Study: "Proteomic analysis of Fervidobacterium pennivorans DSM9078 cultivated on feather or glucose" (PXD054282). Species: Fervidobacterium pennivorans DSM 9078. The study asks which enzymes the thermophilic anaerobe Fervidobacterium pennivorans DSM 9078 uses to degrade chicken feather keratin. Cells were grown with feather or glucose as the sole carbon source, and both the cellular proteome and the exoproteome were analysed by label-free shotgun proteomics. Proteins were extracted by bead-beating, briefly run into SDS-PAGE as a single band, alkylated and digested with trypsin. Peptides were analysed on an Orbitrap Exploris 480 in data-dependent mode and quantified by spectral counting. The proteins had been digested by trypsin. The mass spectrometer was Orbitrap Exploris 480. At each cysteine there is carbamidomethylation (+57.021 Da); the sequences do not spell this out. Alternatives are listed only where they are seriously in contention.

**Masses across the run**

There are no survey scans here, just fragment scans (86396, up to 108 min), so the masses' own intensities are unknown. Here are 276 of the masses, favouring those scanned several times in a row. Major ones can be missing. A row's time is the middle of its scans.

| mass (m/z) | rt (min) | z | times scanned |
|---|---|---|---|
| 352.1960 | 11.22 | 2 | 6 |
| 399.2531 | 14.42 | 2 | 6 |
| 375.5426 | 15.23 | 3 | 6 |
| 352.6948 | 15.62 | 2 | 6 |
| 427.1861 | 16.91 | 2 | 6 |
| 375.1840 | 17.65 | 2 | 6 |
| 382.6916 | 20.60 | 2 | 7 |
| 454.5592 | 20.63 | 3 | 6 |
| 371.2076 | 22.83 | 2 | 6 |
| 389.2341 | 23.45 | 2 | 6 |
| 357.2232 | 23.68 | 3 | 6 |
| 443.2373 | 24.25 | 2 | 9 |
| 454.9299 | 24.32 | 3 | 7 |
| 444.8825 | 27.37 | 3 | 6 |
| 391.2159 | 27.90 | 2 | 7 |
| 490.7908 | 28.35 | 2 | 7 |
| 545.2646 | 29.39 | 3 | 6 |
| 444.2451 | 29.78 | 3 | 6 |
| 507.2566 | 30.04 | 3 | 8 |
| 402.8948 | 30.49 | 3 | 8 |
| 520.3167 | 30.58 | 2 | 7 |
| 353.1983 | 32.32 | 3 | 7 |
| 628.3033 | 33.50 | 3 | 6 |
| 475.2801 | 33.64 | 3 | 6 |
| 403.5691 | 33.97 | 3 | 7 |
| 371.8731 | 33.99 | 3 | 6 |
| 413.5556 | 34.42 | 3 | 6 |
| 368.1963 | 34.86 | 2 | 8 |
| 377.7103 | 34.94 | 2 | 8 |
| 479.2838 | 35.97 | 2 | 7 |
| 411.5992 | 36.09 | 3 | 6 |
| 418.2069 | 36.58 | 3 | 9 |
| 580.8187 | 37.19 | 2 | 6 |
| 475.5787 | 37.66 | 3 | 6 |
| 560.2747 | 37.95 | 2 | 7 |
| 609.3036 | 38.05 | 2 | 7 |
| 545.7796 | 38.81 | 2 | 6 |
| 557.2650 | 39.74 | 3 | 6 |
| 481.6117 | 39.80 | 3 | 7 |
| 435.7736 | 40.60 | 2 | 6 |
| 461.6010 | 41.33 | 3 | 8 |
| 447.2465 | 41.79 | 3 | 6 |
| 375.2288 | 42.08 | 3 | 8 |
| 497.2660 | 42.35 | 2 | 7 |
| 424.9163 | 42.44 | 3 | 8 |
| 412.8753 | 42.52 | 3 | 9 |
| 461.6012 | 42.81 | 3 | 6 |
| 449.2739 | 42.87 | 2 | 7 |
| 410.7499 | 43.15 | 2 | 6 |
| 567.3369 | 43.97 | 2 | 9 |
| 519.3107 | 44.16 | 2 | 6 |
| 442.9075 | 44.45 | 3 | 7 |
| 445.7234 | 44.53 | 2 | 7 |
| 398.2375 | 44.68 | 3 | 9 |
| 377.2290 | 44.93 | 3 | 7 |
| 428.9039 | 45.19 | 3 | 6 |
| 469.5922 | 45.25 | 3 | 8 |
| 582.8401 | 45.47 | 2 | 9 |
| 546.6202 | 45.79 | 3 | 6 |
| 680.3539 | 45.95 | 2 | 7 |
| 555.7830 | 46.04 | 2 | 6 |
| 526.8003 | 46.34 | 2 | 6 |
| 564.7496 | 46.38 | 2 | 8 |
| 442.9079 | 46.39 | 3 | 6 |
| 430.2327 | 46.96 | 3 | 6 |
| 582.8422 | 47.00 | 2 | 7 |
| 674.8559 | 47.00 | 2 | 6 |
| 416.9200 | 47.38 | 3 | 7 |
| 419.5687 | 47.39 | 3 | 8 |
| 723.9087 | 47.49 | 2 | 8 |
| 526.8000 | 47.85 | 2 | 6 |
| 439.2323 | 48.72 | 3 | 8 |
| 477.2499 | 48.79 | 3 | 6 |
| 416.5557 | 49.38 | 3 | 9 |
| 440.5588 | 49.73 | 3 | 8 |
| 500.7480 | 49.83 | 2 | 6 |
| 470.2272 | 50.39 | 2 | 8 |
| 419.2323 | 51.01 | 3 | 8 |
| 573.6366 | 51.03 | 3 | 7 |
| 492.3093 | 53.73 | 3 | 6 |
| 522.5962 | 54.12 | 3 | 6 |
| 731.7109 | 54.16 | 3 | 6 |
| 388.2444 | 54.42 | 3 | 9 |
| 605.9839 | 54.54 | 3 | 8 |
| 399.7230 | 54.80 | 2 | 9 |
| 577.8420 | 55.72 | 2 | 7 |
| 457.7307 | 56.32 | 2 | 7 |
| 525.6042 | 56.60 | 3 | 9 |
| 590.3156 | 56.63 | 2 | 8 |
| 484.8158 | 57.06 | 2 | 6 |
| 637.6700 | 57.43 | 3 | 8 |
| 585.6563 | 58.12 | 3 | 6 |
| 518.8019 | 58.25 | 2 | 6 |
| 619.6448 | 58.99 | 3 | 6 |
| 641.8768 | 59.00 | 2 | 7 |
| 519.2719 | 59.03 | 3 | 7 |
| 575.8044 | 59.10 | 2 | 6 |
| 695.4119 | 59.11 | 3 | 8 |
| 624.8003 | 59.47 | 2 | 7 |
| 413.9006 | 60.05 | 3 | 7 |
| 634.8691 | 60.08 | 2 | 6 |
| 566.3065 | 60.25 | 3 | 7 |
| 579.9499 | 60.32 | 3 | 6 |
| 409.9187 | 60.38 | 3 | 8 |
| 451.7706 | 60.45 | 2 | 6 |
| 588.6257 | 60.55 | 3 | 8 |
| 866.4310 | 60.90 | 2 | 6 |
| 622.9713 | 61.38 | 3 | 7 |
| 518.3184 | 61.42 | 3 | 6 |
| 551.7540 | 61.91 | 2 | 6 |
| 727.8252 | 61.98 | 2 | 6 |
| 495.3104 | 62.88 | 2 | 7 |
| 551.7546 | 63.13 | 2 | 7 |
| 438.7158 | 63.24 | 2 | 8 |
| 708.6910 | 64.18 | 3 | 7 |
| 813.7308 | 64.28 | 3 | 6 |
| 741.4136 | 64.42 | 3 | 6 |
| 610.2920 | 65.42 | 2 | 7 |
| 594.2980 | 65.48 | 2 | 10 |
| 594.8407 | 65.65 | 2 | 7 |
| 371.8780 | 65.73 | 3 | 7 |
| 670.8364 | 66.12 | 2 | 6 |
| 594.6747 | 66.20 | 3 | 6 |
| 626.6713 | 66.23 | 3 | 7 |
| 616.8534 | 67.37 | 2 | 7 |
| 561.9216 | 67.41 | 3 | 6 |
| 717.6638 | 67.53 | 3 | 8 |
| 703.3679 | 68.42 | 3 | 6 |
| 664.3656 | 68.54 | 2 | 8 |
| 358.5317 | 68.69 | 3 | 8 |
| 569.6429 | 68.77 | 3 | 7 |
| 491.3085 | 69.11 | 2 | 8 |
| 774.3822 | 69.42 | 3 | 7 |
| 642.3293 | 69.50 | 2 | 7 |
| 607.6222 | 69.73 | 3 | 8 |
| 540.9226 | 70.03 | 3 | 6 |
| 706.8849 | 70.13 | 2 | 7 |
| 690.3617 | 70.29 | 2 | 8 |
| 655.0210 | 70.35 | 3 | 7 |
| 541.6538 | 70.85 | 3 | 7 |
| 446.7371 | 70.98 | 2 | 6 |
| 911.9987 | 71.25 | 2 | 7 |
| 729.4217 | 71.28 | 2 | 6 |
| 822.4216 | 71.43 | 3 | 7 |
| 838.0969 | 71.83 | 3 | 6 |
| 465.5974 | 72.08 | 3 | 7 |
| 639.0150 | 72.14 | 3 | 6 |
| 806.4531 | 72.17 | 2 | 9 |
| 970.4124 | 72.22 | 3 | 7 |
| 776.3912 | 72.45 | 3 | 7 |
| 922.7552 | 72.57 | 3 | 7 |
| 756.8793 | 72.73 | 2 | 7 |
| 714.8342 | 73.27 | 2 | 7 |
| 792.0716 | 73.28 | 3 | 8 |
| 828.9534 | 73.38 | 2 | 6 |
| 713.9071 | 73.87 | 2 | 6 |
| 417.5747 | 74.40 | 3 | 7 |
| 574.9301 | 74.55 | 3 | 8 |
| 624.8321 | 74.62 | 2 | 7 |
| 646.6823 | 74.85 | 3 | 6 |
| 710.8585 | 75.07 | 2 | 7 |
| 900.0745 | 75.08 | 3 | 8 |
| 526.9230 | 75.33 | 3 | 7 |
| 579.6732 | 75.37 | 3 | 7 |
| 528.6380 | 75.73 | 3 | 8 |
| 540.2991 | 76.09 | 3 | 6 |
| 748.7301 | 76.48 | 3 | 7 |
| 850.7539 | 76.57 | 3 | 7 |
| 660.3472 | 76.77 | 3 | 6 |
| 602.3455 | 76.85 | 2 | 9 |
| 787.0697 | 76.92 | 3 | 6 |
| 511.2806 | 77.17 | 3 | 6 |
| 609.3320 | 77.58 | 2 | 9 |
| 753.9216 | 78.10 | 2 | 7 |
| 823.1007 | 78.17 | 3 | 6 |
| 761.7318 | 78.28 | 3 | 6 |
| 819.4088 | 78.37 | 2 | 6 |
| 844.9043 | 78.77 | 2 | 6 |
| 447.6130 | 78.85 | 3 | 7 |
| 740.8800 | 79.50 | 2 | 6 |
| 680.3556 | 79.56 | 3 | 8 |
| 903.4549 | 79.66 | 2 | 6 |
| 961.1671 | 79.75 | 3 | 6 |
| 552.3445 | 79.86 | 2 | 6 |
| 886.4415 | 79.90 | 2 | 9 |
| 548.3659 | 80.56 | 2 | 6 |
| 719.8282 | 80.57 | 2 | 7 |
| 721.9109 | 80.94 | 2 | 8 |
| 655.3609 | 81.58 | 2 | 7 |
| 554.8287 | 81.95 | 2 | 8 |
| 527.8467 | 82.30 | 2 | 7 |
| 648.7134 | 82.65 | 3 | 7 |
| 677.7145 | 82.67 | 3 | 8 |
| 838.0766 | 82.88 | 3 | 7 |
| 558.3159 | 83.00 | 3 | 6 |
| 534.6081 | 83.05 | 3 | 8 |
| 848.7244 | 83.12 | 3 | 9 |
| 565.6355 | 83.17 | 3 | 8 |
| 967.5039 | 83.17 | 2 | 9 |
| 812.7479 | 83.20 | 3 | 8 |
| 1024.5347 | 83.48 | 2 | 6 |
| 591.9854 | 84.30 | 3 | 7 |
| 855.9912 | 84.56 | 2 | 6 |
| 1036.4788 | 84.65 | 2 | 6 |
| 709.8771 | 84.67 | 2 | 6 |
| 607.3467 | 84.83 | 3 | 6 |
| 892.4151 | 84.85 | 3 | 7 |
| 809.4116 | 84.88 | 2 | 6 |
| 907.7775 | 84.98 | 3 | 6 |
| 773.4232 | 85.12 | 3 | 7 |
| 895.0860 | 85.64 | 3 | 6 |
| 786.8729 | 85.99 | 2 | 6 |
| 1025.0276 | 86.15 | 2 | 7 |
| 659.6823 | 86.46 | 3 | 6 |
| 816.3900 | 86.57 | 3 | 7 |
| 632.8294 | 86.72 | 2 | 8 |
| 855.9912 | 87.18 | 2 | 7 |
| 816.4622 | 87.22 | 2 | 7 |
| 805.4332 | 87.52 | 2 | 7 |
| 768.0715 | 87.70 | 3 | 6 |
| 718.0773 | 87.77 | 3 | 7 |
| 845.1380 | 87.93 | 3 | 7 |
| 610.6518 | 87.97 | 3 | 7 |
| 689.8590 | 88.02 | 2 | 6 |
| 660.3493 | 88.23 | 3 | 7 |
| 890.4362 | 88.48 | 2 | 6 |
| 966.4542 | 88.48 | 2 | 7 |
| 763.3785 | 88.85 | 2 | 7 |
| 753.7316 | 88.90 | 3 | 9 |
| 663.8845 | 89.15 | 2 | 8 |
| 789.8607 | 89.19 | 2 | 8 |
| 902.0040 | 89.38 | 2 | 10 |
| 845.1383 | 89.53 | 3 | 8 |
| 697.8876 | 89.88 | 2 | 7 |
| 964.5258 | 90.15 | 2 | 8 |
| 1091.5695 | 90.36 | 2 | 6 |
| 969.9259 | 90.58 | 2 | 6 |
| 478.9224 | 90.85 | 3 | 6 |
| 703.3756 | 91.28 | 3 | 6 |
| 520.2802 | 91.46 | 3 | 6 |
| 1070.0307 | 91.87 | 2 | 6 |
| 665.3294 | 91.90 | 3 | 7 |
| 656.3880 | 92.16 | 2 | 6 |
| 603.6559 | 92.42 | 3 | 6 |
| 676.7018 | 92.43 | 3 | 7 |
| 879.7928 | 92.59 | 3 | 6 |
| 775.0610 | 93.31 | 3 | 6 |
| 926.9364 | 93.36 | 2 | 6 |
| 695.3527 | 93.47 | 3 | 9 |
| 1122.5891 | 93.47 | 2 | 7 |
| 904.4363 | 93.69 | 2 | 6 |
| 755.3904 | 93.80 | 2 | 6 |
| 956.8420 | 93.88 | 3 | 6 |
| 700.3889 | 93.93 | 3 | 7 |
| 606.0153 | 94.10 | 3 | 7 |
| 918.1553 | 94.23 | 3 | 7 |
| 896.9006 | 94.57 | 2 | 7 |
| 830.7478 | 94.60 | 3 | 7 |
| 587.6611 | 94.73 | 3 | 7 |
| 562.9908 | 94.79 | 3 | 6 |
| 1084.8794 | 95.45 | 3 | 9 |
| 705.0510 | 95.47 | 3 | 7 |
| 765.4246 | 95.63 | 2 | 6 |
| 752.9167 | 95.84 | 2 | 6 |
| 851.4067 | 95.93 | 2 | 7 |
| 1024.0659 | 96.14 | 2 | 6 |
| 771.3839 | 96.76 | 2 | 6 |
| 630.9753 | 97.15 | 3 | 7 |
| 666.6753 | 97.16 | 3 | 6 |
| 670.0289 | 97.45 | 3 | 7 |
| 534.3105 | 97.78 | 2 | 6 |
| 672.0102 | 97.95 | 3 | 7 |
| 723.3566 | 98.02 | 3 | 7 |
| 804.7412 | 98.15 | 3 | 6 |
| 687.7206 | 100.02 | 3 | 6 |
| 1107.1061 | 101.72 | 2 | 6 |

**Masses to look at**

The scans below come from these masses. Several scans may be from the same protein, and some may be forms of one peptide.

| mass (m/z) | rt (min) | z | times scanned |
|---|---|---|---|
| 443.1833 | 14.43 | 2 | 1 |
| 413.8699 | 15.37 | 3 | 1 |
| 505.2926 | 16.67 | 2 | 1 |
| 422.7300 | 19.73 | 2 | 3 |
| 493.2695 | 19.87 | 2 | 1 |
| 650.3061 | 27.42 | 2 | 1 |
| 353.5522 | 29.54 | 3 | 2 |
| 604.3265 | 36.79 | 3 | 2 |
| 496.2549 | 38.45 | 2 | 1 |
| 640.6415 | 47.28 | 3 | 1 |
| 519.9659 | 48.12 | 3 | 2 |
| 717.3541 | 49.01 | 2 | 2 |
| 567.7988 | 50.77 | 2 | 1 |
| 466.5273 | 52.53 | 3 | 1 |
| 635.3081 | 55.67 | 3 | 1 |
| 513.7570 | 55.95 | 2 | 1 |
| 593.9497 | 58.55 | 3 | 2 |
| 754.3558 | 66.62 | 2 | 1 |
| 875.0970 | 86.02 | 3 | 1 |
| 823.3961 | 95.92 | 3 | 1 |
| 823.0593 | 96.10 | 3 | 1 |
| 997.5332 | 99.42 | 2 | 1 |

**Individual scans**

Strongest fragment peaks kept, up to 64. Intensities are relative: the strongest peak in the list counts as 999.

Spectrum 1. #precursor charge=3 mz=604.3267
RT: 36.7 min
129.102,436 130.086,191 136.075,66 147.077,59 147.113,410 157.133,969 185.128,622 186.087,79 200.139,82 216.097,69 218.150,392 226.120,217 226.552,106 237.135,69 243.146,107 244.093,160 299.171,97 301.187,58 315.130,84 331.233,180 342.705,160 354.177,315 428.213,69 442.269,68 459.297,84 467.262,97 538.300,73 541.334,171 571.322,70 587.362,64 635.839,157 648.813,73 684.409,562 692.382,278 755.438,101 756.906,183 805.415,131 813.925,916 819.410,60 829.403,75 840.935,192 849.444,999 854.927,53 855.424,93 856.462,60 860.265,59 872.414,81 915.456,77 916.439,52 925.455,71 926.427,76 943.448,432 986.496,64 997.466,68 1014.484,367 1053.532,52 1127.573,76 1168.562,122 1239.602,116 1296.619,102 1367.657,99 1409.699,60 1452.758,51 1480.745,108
Assigned peaks: 147.113 -> y1, 218.150 -> y2, 331.233 -> y3, 459.297 -> y4, 684.409 -> y6, 342.705 -> y6^2, 755.438 -> y7, 571.322 -> y10^2, 635.839 -> y11^2, 692.382 -> y12^2, 756.906 -> y13^2, 813.925 -> y14^2, 849.444 -> y15^2, 185.128 -> b2, 299.171 -> b3, 428.213 -> b4, 1127.573 -> b10, 1480.745 -> b13, 129.102 -> y1-H2O, 130.086 -> y1-NH3, 200.139 -> y2-H2O, 442.269 -> y4-NH3, 805.415 -> y14-NH3^2, 840.935 -> y15-NH3^2, 157.133 -> a2, 186.087 -> int. AN, 216.097 -> int. NE-CO, 226.120 -> int. PQ, 244.093 -> int. NE, 315.130 -> int. ANE, 354.177 -> int. PQQ, 467.262 -> int. PQQL, 538.300 -> int. PQQLA
Rank 1: IANEIERETAPQQLAK
Certainty: confident, 99%
Protein: Oligoendopeptidase F (Ferpe_1520, H9UDJ5)

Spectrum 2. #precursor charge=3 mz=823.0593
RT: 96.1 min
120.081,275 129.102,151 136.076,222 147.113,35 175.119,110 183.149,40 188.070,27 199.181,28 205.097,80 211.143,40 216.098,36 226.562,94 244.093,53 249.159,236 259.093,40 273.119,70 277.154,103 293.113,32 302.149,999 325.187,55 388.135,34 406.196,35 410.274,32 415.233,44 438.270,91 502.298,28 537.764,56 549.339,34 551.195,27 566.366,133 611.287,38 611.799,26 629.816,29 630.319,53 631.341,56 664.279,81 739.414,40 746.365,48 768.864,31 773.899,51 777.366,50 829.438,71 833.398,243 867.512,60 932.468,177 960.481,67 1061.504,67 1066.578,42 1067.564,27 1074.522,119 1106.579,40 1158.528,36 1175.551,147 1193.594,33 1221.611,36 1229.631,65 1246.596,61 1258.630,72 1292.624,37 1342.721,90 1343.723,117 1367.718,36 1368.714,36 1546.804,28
Assigned peaks: 175.119 -> y1, 502.298 -> y4, 631.341 -> y5, 746.365 -> y6, 833.398 -> y7, 932.468 -> y8, 1061.504 -> y9, 1175.551 -> y10, 1246.596 -> y11, 829.438 -> b7, 960.481 -> b8, 1074.522 -> b9, 537.764 -> b9^2, 1292.624 -> b11, 273.119 -> y2-NH3, 1158.528 -> y10-NH3, 120.081 -> imm. F
Rank 1: FPRPISMMNFANEVSDEIVDR
Certainty: confident, 99%
Protein: Oligoendopeptidase F (Ferpe_1520, H9UDJ5)
Apparently also in the isolation window: LYEEEIKPLNLPW [z=2] - 205.097 -> y1, 277.154 -> b2, 302.149 -> y2, 406.196 -> b3, 415.233 -> y3, 664.279 -> b5, 739.414 -> y6, 777.366 -> b6, 867.512 -> y7, 1342.721 -> b11, 1367.718 -> y11

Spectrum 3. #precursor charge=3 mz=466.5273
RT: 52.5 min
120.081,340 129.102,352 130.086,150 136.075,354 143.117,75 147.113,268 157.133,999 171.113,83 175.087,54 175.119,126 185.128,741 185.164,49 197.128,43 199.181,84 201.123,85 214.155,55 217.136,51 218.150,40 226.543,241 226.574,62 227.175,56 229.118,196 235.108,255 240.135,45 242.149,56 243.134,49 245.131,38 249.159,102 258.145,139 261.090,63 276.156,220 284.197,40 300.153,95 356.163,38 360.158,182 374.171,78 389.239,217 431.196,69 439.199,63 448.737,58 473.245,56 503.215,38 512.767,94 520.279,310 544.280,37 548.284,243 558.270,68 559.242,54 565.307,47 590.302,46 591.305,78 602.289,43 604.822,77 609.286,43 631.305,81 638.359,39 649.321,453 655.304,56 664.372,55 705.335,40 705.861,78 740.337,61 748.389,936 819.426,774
Assigned peaks: 147.113 -> y1, 218.150 -> y2, 609.286 -> y5, 740.337 -> y6, 439.199 -> y7^2, 129.102 -> y1-H2O, 130.086 -> y1-NH3, 201.123 -> y2-NH3, 559.242 -> y9-H2O^2, 235.108 -> a2, 120.081 -> imm. F
Rank 1: DFEEHMDEFAK
Certainty: probable, 90%
Protein: Oligoendopeptidase F (Ferpe_1520, H9UDJ5)
Apparently also in the isolation window: LAVEMLEK [z=2] - 185.128 -> b2, 276.156 -> y2, 284.197 -> b3, 389.239 -> y3, 520.279 -> y4, 544.280 -> b5, 649.321 -> y5, 748.389 -> y6, 819.426 -> y7

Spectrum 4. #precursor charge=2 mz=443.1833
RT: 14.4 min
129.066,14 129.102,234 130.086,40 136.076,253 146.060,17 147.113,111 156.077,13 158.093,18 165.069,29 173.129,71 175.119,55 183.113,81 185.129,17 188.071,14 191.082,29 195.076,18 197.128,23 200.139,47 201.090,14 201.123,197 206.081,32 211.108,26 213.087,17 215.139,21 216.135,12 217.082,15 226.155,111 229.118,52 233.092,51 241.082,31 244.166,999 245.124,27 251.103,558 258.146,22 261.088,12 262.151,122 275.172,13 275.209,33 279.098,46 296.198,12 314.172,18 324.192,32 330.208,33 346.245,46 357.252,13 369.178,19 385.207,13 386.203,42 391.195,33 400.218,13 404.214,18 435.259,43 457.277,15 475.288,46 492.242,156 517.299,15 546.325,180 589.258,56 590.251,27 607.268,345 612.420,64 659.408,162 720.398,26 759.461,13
Assigned peaks: 175.119 -> y1, 262.151 -> y2, 391.195 -> y3, 492.242 -> y4, 607.268 -> y5, 279.098 -> b2, 158.093 -> y1-NH3, 245.124 -> y2-NH3, 589.258 -> y5-H2O, 261.088 -> b2-H2O, 251.103 -> a2, 136.076 -> imm. Y
Rank 1: DYDTESR
Certainty: confident, 99%
Protein: Oligoendopeptidase F (Ferpe_1520, H9UDJ5)

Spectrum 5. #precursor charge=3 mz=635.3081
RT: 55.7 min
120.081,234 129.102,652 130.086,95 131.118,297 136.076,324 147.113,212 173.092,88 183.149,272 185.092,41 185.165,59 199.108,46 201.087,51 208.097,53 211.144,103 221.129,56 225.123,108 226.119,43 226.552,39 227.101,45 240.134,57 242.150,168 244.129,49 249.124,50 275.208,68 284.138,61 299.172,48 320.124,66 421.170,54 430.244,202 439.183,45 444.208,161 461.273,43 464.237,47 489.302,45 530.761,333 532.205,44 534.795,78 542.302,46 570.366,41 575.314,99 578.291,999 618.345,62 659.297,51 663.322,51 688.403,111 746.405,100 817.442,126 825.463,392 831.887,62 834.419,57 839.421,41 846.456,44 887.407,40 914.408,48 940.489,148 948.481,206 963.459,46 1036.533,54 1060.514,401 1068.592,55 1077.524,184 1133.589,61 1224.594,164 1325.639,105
Assigned peaks: 147.113 -> y1, 275.208 -> y2, 461.273 -> y4, 575.314 -> y5, 688.403 -> y6, 817.442 -> y7, 948.481 -> y8, 1077.524 -> y9, 1224.594 -> y10, 1325.639 -> y11, 663.322 -> y11^2, 831.887 -> y14^2, 242.150 -> b2, 129.102 -> y1-H2O, 130.086 -> y1-NH3, 887.407 -> y15-NH3^2, 225.123 -> b2-NH3, 439.183 -> int. SSYT, 120.081 -> imm. F, 136.076 -> imm. Y
Rank 1: LQSSYTFEMELNGEKK
Certainty: confident, 99%
Protein: Oligoendopeptidase F (Ferpe_1520, H9UDJ5)

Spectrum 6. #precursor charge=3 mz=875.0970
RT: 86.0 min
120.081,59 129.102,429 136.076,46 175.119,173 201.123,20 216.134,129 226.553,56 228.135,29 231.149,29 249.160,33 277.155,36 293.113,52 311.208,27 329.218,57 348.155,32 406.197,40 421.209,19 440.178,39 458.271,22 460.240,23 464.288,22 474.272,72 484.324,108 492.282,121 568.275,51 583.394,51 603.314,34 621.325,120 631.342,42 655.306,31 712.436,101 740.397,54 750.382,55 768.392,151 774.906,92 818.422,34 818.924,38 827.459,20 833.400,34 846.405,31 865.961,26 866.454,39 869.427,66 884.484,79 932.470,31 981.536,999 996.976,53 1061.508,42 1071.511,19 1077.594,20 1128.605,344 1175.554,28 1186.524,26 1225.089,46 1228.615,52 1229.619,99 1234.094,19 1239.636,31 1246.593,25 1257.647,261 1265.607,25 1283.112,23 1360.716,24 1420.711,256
Relative to scan 2, the neutral mass is about 156.11 Da heavier. Recurring here: that scan's y1, y5, y7, y8, y9, y10 and y11.
Assigned peaks: 175.119 -> y1, 631.342 -> y5, 833.400 -> y7, 932.470 -> y8, 1061.508 -> y9, 1175.554 -> y10, 1246.593 -> y11, 1234.094 -> y21^2, 846.405 -> b14^2, 996.976 -> b17^2, 1225.089 -> b21^2, 869.427 -> parent-NH3^3, 120.081 -> imm. F
Rank 1: RFPRPISMMNFANEVSDEIVDR
Certainty: probable, 90%
Protein: Oligoendopeptidase F (Ferpe_1520, H9UDJ5)

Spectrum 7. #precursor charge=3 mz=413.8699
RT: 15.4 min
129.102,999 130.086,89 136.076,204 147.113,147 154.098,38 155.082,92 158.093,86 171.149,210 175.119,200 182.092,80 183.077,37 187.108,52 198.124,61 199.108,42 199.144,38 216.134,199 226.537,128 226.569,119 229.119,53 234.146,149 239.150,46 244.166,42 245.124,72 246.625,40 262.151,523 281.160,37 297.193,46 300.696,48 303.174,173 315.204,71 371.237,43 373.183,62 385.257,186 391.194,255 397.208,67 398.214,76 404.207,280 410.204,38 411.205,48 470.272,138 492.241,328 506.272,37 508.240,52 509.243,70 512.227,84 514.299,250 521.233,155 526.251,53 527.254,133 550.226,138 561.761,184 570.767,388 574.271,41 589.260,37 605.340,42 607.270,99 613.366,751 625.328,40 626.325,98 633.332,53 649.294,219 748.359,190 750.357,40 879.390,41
Relative to scan 4, this peptide measures about 354.24 Da heavier. Shared peaks include scan 4's y1, y2, y3, y4 and y5. Shifted by that mass: scan 4's b2 to 633.332 (b5 here).
Assigned peaks: 175.119 -> y1, 262.151 -> y2, 391.194 -> y3, 492.241 -> y4, 246.625 -> y4^2, 607.270 -> y5, 521.233 -> y8^2, 570.767 -> y9^2, 199.144 -> b2, 470.272 -> b4, 633.332 -> b5, 748.359 -> b6, 158.093 -> y1-NH3, 245.124 -> y2-NH3, 373.183 -> y3-H2O, 589.260 -> y5-H2O, 512.227 -> y8-H2O^2, 561.761 -> y9-H2O^2, 171.149 -> a2, 605.340 -> a5, 550.226 -> int. RDYD, 136.076 -> imm. Y
Rank 1: VVRDYDTESR
Certainty: confident, 99%
Protein: Oligoendopeptidase F (Ferpe_1520, H9UDJ5)

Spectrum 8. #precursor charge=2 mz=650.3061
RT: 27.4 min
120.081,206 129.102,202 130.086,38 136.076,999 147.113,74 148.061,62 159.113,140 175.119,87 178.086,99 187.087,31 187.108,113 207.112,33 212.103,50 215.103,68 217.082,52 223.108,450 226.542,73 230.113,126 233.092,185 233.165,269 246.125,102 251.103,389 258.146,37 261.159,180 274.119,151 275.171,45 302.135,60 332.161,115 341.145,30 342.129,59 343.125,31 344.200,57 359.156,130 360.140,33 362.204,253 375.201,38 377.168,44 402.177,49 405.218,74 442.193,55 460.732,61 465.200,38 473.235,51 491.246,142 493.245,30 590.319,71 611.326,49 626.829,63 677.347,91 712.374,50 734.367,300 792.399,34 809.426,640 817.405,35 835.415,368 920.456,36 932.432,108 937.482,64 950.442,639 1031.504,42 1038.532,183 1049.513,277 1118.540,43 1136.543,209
Assigned peaks: 147.113 -> y1, 275.171 -> y2, 362.204 -> y3, 491.246 -> y4, 590.319 -> y5, 677.347 -> y6, 734.367 -> y7, 835.415 -> y8, 950.442 -> y9, 1049.513 -> y10, 1136.543 -> y11, 251.103 -> b2, 465.200 -> b4, 129.102 -> y1-H2O, 130.086 -> y1-NH3, 258.146 -> y2-NH3, 473.235 -> y4-H2O, 817.405 -> y8-H2O, 932.432 -> y9-H2O, 1031.504 -> y10-H2O, 1118.540 -> y11-H2O, 233.092 -> b2-H2O, 332.161 -> b3-H2O, 223.108 -> a2, 159.113 -> int. SV-CO, 187.108 -> int. SV, 215.103 -> int. VD, 217.082 -> int. DT, 302.135 -> int. SVD, 136.076 -> imm. Y
Rank 1: YSVDTGSVESQK
Certainty: confident, 99%
Protein: Oligoendopeptidase F (Ferpe_1520, H9UDJ5)

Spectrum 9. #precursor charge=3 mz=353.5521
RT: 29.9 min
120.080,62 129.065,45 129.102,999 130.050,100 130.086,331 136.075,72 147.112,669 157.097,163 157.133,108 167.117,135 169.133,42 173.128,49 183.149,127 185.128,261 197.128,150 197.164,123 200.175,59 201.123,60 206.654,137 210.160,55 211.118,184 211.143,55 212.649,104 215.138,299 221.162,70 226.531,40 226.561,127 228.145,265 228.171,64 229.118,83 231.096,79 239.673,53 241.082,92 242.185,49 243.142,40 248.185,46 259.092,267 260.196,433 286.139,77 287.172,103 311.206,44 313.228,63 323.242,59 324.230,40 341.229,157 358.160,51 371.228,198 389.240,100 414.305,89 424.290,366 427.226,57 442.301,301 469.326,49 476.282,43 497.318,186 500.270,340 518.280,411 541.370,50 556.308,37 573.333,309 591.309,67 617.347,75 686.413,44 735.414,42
Assigned peaks: 147.112 -> y1, 260.196 -> y2, 389.240 -> y3, 518.280 -> y4, 617.347 -> y5, 228.171 -> b2, 442.301 -> b4, 541.370 -> b5, 129.102 -> y1-H2O, 130.086 -> y1-NH3, 242.185 -> y2-H2O, 371.228 -> y3-H2O, 500.270 -> y4-H2O, 210.160 -> b2-H2O, 211.143 -> b2-NH3, 323.242 -> b3-H2O, 324.230 -> b3-NH3, 424.290 -> b4-H2O, 212.649 -> b4-H2O^2, 200.175 -> a2, 414.305 -> a4, 358.160 -> int. VEE
Rank 1: KVLTVEEIK
Certainty: confident, 99%
Protein: Oligoendopeptidase F (Ferpe_1520, H9UDJ5)

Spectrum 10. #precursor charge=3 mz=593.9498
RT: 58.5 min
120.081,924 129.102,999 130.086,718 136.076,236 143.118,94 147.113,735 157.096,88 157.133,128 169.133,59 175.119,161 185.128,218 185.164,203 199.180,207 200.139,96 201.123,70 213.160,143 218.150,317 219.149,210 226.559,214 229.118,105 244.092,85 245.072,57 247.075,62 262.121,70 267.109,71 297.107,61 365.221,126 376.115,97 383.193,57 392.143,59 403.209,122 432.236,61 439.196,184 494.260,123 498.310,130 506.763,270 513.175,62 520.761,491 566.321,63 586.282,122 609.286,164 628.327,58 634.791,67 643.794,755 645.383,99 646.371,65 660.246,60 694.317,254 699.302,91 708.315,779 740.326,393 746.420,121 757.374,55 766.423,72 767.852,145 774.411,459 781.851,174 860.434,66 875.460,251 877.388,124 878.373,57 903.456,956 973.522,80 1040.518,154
Relative to scan 3, this peptide measures about 382.27 Da heavier. Recurring here: that scan's y1, y2, y5, y6 and y7^2.
Assigned peaks: 147.113 -> y1, 218.150 -> y2, 365.221 -> y3, 494.260 -> y4, 609.286 -> y5, 740.326 -> y6, 877.388 -> y7, 439.196 -> y7^2, 774.411 -> b6, 903.456 -> b7, 1040.518 -> b8, 520.761 -> b8^2, 586.282 -> b9^2, 643.794 -> b10^2, 708.315 -> b11^2, 781.851 -> b12^2, 129.102 -> y1-H2O, 130.086 -> y1-NH3, 200.139 -> y2-H2O, 201.123 -> y2-NH3, 634.791 -> b10-H2O^2, 199.180 -> a2, 746.420 -> a6, 875.460 -> a7, 247.075 -> int. MD, 267.109 -> int. EH, 376.115 -> int. MDE, 392.143 -> int. DFE, 513.175 -> int. EHMD, 120.081 -> imm. F
Rank 1: LIRDFEEHMDEFAK
Certainty: confident, 99%
Protein: Oligoendopeptidase F (Ferpe_1520, H9UDJ5)

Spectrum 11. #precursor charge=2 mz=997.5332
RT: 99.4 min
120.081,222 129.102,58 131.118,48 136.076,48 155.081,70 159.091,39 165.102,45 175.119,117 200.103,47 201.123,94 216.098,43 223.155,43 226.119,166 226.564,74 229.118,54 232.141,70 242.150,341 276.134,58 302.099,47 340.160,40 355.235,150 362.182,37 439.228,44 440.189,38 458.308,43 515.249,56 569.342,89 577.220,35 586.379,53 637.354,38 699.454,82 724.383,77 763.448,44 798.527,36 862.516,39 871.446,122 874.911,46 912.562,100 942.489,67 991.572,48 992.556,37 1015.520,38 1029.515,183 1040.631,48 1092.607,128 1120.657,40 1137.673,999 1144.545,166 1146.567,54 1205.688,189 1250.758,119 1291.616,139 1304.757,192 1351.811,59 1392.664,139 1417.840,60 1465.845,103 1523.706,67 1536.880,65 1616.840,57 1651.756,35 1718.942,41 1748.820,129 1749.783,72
Assigned peaks: 175.119 -> y1, 763.448 -> y6, 862.516 -> y7, 1092.607 -> y9, 1205.688 -> y10, 1304.757 -> y11, 1417.840 -> y12, 1718.942 -> y15, 276.134 -> b2, 577.220 -> b5, 120.081 -> imm. F, 136.076 -> imm. Y
Rank 1: FQDDAIVLTEVYNLVVR
Certainty: confident, 99%
Protein: Oligoendopeptidase F (Ferpe_1520, H9UDJ5)

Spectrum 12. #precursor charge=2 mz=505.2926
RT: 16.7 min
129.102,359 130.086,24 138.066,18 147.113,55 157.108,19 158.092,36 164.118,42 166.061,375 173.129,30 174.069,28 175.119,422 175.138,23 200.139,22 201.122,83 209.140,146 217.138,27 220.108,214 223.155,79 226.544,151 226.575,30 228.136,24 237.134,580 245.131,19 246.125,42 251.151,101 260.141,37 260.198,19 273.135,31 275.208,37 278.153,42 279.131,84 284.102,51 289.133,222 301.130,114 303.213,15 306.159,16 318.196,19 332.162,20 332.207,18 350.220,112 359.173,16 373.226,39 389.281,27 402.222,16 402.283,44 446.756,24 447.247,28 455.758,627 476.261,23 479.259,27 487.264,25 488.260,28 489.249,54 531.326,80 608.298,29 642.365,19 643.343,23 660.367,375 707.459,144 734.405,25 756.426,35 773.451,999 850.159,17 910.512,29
Assigned peaks: 175.119 -> y1, 303.213 -> y2, 402.283 -> y3, 531.326 -> y4, 660.367 -> y5, 773.451 -> y6, 910.512 -> y7, 455.758 -> y7^2, 237.134 -> b2, 350.220 -> b3, 479.259 -> b4, 608.298 -> b5, 157.108 -> y1-H2O, 158.092 -> y1-NH3, 643.343 -> y5-NH3, 756.426 -> y6-NH3, 446.756 -> y7-H2O^2, 447.247 -> y7-NH3^2, 332.207 -> b3-H2O, 209.140 -> a2, 223.155 -> int. HL-CO, 251.151 -> int. HL
Rank 1: VHLEEVKR
Certainty: confident, 99%
Protein: Oligoendopeptidase F (Ferpe_1520, H9UDJ5)

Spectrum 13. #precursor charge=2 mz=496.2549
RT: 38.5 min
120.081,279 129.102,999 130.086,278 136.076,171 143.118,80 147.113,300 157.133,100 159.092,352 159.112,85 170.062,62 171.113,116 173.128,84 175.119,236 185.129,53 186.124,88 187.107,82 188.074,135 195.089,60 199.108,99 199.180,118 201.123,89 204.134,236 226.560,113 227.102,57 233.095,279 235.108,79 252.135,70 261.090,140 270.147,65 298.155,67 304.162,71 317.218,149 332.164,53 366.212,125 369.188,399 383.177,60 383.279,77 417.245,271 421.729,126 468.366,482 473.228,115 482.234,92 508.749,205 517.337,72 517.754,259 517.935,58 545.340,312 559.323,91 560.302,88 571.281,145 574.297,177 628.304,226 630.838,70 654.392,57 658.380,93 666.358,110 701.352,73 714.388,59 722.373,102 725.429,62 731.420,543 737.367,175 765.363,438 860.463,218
Assigned peaks: 175.119 -> y1, 304.162 -> y2, 417.245 -> y3, 545.340 -> y4, 731.420 -> y5, 366.212 -> y5^2, 860.463 -> y6, 261.090 -> b2, 714.388 -> y5-NH3, 421.729 -> y6-H2O^2, 233.095 -> a2, 159.092 -> imm. W
Rank 1: MEWKLER
Certainty: confident, 99%
Protein: Oligoendopeptidase F (Ferpe_1520, H9UDJ5)

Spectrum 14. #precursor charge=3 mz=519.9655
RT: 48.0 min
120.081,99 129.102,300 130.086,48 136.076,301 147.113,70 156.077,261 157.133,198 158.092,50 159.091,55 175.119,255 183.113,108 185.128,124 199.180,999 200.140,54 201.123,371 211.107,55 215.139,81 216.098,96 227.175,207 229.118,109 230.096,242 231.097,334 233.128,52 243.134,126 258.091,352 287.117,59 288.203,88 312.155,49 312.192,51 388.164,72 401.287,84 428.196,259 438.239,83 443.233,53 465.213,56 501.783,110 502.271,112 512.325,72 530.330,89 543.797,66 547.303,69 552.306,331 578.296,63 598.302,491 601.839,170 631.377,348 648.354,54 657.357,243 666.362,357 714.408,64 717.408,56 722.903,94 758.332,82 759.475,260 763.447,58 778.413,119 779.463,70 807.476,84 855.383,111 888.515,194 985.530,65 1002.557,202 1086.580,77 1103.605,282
Assigned peaks: 175.119 -> y1, 288.203 -> y2, 401.287 -> y3, 530.330 -> y4, 631.377 -> y5, 759.475 -> y6, 888.515 -> y7, 1002.557 -> y8, 501.783 -> y8^2, 1103.605 -> y9, 552.306 -> y9^2, 601.839 -> y10^2, 666.362 -> y11^2, 722.903 -> y12^2, 227.175 -> b2, 158.092 -> y1-NH3, 985.530 -> y8-NH3, 1086.580 -> y9-NH3, 543.797 -> y9-NH3^2, 657.357 -> y11-H2O^2, 199.180 -> a2, 183.113 -> int. VT-H2O, 201.123 -> int. VT, 211.107 -> int. EV-H2O, 215.139 -> int. IE-CO, 216.098 -> int. TN, 229.118 -> int. EV, 231.097 -> int. TE, 243.134 -> int. IE
Rank 1: LIEVTNEKTEILR
Certainty: confident, 99%
Protein: Oligoendopeptidase F (Ferpe_1520, H9UDJ5)

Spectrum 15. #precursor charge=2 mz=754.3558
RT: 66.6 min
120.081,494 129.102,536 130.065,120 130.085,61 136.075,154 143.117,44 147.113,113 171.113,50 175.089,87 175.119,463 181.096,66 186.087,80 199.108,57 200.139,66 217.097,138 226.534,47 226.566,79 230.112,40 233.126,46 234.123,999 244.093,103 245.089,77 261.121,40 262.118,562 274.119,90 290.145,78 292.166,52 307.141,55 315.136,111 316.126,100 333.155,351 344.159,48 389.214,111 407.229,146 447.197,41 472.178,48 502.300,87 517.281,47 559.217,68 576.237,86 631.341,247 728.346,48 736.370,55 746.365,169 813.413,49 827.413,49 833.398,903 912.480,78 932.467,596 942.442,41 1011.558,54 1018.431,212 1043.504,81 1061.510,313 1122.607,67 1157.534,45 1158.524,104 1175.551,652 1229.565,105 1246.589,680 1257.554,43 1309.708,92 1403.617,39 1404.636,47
Against scan 2, this peptide measures about 959.46 Da lighter. Recurring here: that scan's y4, y5, y6, y7, y8, y9, y10 and y11. Moved by the same mass: that scan's b11 to 333.155 (b3 here).
Assigned peaks: 175.119 -> y1, 290.145 -> y2, 389.214 -> y3, 502.300 -> y4, 631.341 -> y5, 746.365 -> y6, 833.398 -> y7, 932.467 -> y8, 1061.510 -> y9, 1175.551 -> y10, 1246.589 -> y11, 262.118 -> b2, 333.155 -> b3, 447.197 -> b4, 576.237 -> b5, 1043.504 -> y9-H2O, 1157.534 -> y10-H2O, 1158.524 -> y10-NH3, 1229.565 -> y11-NH3, 245.089 -> b2-NH3, 316.126 -> b3-NH3, 559.217 -> b5-NH3, 234.123 -> a2, 186.087 -> int. AN, 244.093 -> int. NE, 120.081 -> imm. F
Rank 1: NFANEVSDEIVDR
Certainty: confident, 99%
Protein: Oligoendopeptidase F (Ferpe_1520, H9UDJ5)

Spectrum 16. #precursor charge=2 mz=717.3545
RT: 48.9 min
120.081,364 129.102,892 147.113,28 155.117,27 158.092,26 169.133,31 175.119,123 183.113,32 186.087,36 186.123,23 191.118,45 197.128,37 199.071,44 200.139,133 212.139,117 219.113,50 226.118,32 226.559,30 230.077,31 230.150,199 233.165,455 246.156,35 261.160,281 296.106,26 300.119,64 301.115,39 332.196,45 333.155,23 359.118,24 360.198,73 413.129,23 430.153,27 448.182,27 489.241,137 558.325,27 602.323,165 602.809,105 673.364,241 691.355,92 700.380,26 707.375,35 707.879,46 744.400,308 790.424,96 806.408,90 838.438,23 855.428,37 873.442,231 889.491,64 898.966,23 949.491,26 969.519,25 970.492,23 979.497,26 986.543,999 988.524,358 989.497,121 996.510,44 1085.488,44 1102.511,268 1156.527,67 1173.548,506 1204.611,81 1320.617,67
Assigned peaks: 175.119 -> y1, 246.156 -> y2, 360.198 -> y3, 489.241 -> y4, 602.323 -> y5, 673.364 -> y6, 744.400 -> y7, 873.442 -> y8, 1102.511 -> y10, 1173.548 -> y11, 1320.617 -> y12, 261.160 -> b2, 332.196 -> b3, 158.092 -> y1-NH3, 855.428 -> y8-H2O, 1085.488 -> y10-NH3, 1156.527 -> y11-NH3, 233.165 -> a2, 186.087 -> int. AN, 191.118 -> int. FA-CO, 219.113 -> int. FA, 230.077 -> int. ND, 301.115 -> int. AND, 333.155 -> int. FAN, 359.118 -> int. NDE, 448.182 -> int. FAND, 120.081 -> imm. F
Rank 1: IFANDEAAIENAR
Certainty: confident, 99%
Protein: Oligoendopeptidase F (Ferpe_1520, H9UDJ5)

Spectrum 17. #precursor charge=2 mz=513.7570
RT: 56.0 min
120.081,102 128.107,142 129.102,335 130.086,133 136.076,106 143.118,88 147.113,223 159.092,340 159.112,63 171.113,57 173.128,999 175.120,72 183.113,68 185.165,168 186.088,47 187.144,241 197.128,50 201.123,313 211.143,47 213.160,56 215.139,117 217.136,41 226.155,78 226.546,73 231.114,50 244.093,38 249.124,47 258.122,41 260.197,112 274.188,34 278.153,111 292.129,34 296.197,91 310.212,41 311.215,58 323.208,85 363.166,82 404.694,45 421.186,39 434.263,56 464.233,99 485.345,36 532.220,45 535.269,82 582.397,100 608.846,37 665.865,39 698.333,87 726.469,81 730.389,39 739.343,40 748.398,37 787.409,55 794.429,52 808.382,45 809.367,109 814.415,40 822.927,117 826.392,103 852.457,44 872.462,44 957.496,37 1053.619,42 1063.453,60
Assigned peaks: 147.113 -> y1, 278.153 -> y2, 464.233 -> y3, 535.269 -> y4, 698.333 -> y5, 826.392 -> y6, 201.123 -> b2, 129.102 -> y1-H2O, 130.086 -> y1-NH3, 809.367 -> y6-NH3, 183.113 -> b2-H2O, 173.128 -> a2, 258.122 -> int. AW, 292.129 -> int. QY, 363.166 -> int. QYA, 421.186 -> int. YAW, 136.076 -> imm. Y, 159.092 -> imm. W
Rank 1: SIQYAWMK
Certainty: confident, 99%
Protein: Oligoendopeptidase F (Ferpe_1520, H9UDJ5)

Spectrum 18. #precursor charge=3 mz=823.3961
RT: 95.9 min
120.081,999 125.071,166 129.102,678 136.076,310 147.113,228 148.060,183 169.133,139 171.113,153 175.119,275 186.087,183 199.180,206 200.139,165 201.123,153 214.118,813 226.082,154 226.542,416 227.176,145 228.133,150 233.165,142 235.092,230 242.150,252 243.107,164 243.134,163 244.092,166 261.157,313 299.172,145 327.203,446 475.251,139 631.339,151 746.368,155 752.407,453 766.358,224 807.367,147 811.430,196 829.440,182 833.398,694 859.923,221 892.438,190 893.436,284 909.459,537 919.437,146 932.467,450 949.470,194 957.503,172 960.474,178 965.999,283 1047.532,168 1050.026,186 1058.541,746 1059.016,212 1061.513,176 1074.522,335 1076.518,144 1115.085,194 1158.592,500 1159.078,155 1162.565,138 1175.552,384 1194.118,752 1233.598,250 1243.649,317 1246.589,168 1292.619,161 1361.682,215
Assigned peaks: 175.119 -> y1, 631.339 -> y5, 746.368 -> y6, 833.398 -> y7, 932.467 -> y8, 1061.513 -> y9, 1175.552 -> y10, 1246.589 -> y11, 829.440 -> b7, 960.474 -> b8, 1074.522 -> b9, 1292.619 -> b11, 811.430 -> b7-H2O, 120.081 -> imm. F
Rank 1: FPRPISMMNFANEVSDEIVDR selected as M+1
Certainty: confident, 99%
Protein: Oligoendopeptidase F (Ferpe_1520, H9UDJ5)

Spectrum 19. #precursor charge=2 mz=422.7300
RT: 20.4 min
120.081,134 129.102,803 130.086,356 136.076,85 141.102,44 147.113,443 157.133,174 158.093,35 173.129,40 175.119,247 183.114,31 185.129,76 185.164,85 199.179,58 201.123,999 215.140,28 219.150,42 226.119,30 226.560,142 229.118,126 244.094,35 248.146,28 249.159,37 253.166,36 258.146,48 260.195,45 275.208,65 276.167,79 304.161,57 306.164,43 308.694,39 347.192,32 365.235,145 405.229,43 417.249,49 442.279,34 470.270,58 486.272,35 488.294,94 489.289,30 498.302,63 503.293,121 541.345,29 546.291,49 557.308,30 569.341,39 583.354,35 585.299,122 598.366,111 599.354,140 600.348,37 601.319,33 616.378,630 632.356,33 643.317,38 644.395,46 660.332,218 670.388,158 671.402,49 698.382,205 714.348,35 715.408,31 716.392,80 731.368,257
Assigned peaks: 175.119 -> y1, 304.161 -> y2, 417.249 -> y3, 546.291 -> y4, 660.332 -> y5, 731.368 -> y6, 185.129 -> b2, 158.093 -> y1-NH3, 714.348 -> y6-NH3, 157.133 -> a2
Rank 1: IANEIER
Certainty: probable, 90%
Protein: Oligoendopeptidase F (Ferpe_1520, H9UDJ5)

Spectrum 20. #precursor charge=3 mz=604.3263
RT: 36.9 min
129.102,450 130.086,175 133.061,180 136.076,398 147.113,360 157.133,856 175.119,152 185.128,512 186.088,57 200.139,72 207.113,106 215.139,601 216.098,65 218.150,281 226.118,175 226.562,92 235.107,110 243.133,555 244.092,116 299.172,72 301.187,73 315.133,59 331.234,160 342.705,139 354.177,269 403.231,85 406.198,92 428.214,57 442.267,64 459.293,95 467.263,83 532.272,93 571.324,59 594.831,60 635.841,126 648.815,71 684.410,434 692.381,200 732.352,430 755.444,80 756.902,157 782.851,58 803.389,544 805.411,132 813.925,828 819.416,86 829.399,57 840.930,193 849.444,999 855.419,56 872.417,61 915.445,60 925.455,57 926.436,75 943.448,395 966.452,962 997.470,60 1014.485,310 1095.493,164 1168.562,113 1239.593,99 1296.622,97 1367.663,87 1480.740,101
The same precursor as scan 1 and at about the same time. Shared peaks include that scan's y6^2, y7, y10^2, y11^2, y12^2, y13^2, y14^2 and y15^2.
Assigned peaks: 147.113 -> y1, 218.150 -> y2, 331.234 -> y3, 459.293 -> y4, 684.410 -> y6, 342.705 -> y6^2, 755.444 -> y7, 571.324 -> y10^2, 635.841 -> y11^2, 692.381 -> y12^2, 756.902 -> y13^2, 813.925 -> y14^2, 849.444 -> y15^2, 185.128 -> b2, 299.172 -> b3, 428.214 -> b4, 1480.740 -> b13, 129.102 -> y1-H2O, 130.086 -> y1-NH3, 200.139 -> y2-H2O, 442.267 -> y4-NH3, 805.411 -> y14-NH3^2, 840.930 -> y15-NH3^2, 157.133 -> a2, 186.088 -> int. AN, 216.098 -> int. NE-CO, 226.118 -> int. PQ, 244.092 -> int. NE, 354.177 -> int. PQQ, 467.263 -> int. PQQL
Rank 1: IANEIERETAPQQLAK
Certainty: confident, 99%
Protein: Oligoendopeptidase F (Ferpe_1520, H9UDJ5)
Apparently also in the isolation window: LEYAEAEVER [z=2] - 175.119 -> y1, 243.133 -> b2, 403.231 -> y3, 406.198 -> b3, 532.272 -> y4, 732.352 -> y6, 803.389 -> y7, 966.452 -> y8, 1095.493 -> y9

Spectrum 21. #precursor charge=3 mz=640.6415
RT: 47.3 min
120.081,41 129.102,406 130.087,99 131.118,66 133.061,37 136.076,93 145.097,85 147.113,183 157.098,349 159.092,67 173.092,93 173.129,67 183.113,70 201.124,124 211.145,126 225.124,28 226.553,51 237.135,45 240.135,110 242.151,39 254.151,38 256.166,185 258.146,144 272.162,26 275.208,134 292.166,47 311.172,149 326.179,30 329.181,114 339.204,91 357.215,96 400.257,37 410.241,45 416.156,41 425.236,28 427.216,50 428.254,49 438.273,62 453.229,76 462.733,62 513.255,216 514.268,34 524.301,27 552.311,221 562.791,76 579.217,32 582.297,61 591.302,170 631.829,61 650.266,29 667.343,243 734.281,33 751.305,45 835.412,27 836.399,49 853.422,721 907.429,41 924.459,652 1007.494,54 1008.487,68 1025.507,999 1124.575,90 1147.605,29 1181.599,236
Compared with scan 5, the neutral mass is about 16.00 Da heavier. Recurring here: that scan's b2, y1 and y2.
Assigned peaks: 147.113 -> y1, 275.208 -> y2, 242.151 -> b2, 329.181 -> b3, 129.102 -> y1-H2O, 130.087 -> y1-NH3, 225.124 -> b2-NH3, 311.172 -> b3-H2O, 120.081 -> imm. F, 136.076 -> imm. Y
Rank 1: LQSSYTFEM[Oxidation]ELNGEKK
Certainty: probable, 90%
Protein: Oligoendopeptidase F (Ferpe_1520, H9UDJ5)

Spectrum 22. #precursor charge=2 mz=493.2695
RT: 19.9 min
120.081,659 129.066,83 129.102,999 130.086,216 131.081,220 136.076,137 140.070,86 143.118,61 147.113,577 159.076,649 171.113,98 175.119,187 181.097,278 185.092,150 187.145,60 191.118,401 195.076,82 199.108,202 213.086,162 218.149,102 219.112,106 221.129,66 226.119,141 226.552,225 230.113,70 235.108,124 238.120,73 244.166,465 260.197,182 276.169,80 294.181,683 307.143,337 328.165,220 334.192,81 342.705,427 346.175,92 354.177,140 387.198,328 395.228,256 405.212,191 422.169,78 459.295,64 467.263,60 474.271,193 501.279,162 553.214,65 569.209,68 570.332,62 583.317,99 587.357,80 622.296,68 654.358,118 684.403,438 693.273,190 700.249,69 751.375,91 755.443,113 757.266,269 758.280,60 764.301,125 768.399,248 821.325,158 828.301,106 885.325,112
Against scan 20, the neutral mass is about 825.43 Da lighter. The peaks in common include scan 20's y1, y2, y4, y6, y6^2 and y7.
Assigned peaks: 147.113 -> y1, 218.149 -> y2, 459.295 -> y4, 587.357 -> y5, 294.181 -> y5^2, 684.403 -> y6, 342.705 -> y6^2, 755.443 -> y7, 768.399 -> b7, 129.102 -> y1-H2O, 130.086 -> y1-NH3, 570.332 -> y5-NH3, 334.192 -> y6-NH3^2, 213.086 -> b2-H2O, 751.375 -> b7-NH3, 354.177 -> int. PQQ, 467.263 -> int. PQQL
Rank 1: ETAPQQLAK
Certainty: confident, 99%
Protein: Oligoendopeptidase F (Ferpe_1520, H9UDJ5)
Apparently also in the isolation window: TGAGMM[Oxidation]DCK [z=2] - 159.076 -> b2, 230.113 -> b3, 307.143 -> y2, 422.169 -> y3, 569.209 -> y4, 700.249 -> y5, 757.266 -> y6, 828.301 -> y7, 885.325 -> y8

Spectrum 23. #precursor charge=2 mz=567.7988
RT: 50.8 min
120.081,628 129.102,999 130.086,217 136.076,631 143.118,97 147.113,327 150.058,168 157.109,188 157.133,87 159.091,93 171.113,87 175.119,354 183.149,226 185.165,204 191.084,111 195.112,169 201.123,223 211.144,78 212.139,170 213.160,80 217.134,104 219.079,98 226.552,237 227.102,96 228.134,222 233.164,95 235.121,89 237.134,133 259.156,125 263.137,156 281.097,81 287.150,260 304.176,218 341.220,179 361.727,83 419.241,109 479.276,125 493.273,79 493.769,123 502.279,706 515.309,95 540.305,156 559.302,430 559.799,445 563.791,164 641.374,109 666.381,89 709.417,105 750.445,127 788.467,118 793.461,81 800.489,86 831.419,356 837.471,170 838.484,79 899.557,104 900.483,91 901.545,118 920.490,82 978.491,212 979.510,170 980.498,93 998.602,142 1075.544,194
Assigned peaks: 150.058 -> y1, 281.097 -> y2, 831.419 -> y7, 978.491 -> y8, 304.176 -> b2, 493.273 -> b8^2, 287.150 -> b2-NH3, 540.305 -> b4-NH3, 750.445 -> b6-NH3, 837.471 -> b7-NH3, 419.241 -> b7-NH3^2, 120.081 -> imm. F
Rank 1: RFPRPISMM
Certainty: probable, 95%
Protein: Oligoendopeptidase F (Ferpe_1520, H9UDJ5)

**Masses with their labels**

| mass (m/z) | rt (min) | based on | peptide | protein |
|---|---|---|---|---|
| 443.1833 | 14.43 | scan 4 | DYDTESR | Oligoendopeptidase F (H9UDJ5) |
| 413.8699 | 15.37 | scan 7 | VVRDYDTESR | Oligoendopeptidase F (H9UDJ5) |
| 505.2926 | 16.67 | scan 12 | VHLEEVKR | Oligoendopeptidase F (H9UDJ5) |
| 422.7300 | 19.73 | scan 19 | IANEIER | Oligoendopeptidase F (H9UDJ5) |
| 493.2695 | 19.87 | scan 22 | ETAPQQLAK | Oligoendopeptidase F (H9UDJ5) |
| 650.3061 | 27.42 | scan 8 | YSVDTGSVESQK | Oligoendopeptidase F (H9UDJ5) |
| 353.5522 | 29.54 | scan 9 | KVLTVEEIK | Oligoendopeptidase F (H9UDJ5) |
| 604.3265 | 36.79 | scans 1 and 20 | IANEIERETAPQQLAK | Oligoendopeptidase F (H9UDJ5) |
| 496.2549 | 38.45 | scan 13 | MEWKLER | Oligoendopeptidase F (H9UDJ5) |
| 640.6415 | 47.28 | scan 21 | LQSSYTFEM[Oxidation]ELNGEKK | Oligoendopeptidase F (H9UDJ5) |
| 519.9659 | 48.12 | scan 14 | LIEVTNEKTEILR | Oligoendopeptidase F (H9UDJ5) |
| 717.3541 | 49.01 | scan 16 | IFANDEAAIENAR | Oligoendopeptidase F (H9UDJ5) |
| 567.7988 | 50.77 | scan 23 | RFPRPISMM | Oligoendopeptidase F (H9UDJ5) |
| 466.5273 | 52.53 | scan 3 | DFEEHMDEFAK | Oligoendopeptidase F (H9UDJ5) |
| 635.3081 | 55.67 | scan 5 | LQSSYTFEMELNGEKK | Oligoendopeptidase F (H9UDJ5) |
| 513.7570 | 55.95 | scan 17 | SIQYAWMK | Oligoendopeptidase F (H9UDJ5) |
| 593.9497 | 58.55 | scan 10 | LIRDFEEHMDEFAK | Oligoendopeptidase F (H9UDJ5) |
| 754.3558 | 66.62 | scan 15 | NFANEVSDEIVDR | Oligoendopeptidase F (H9UDJ5) |
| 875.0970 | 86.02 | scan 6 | RFPRPISMMNFANEVSDEIVDR | Oligoendopeptidase F (H9UDJ5) |
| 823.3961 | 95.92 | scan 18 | FPRPISMMNFANEVSDEIVDR selected as M+1 | Oligoendopeptidase F (H9UDJ5) |
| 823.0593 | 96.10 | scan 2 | FPRPISMMNFANEVSDEIVDR | Oligoendopeptidase F (H9UDJ5) |
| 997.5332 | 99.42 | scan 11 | FQDDAIVLTEVYNLVVR | Oligoendopeptidase F (H9UDJ5) |

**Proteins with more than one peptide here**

- Scans 1, 2, 3, 4, 5, 6, 7, 8, 9, 10, 11, 12, 13, 14, 15, 16, 17, 18, 19, 20, 21, 22 and 23: 20 peptides of Oligoendopeptidase F (Ferpe_1520, H9UDJ5). These scans cover residues 1-78, 160-183, 205-228 and 231-265 of its 578 residues.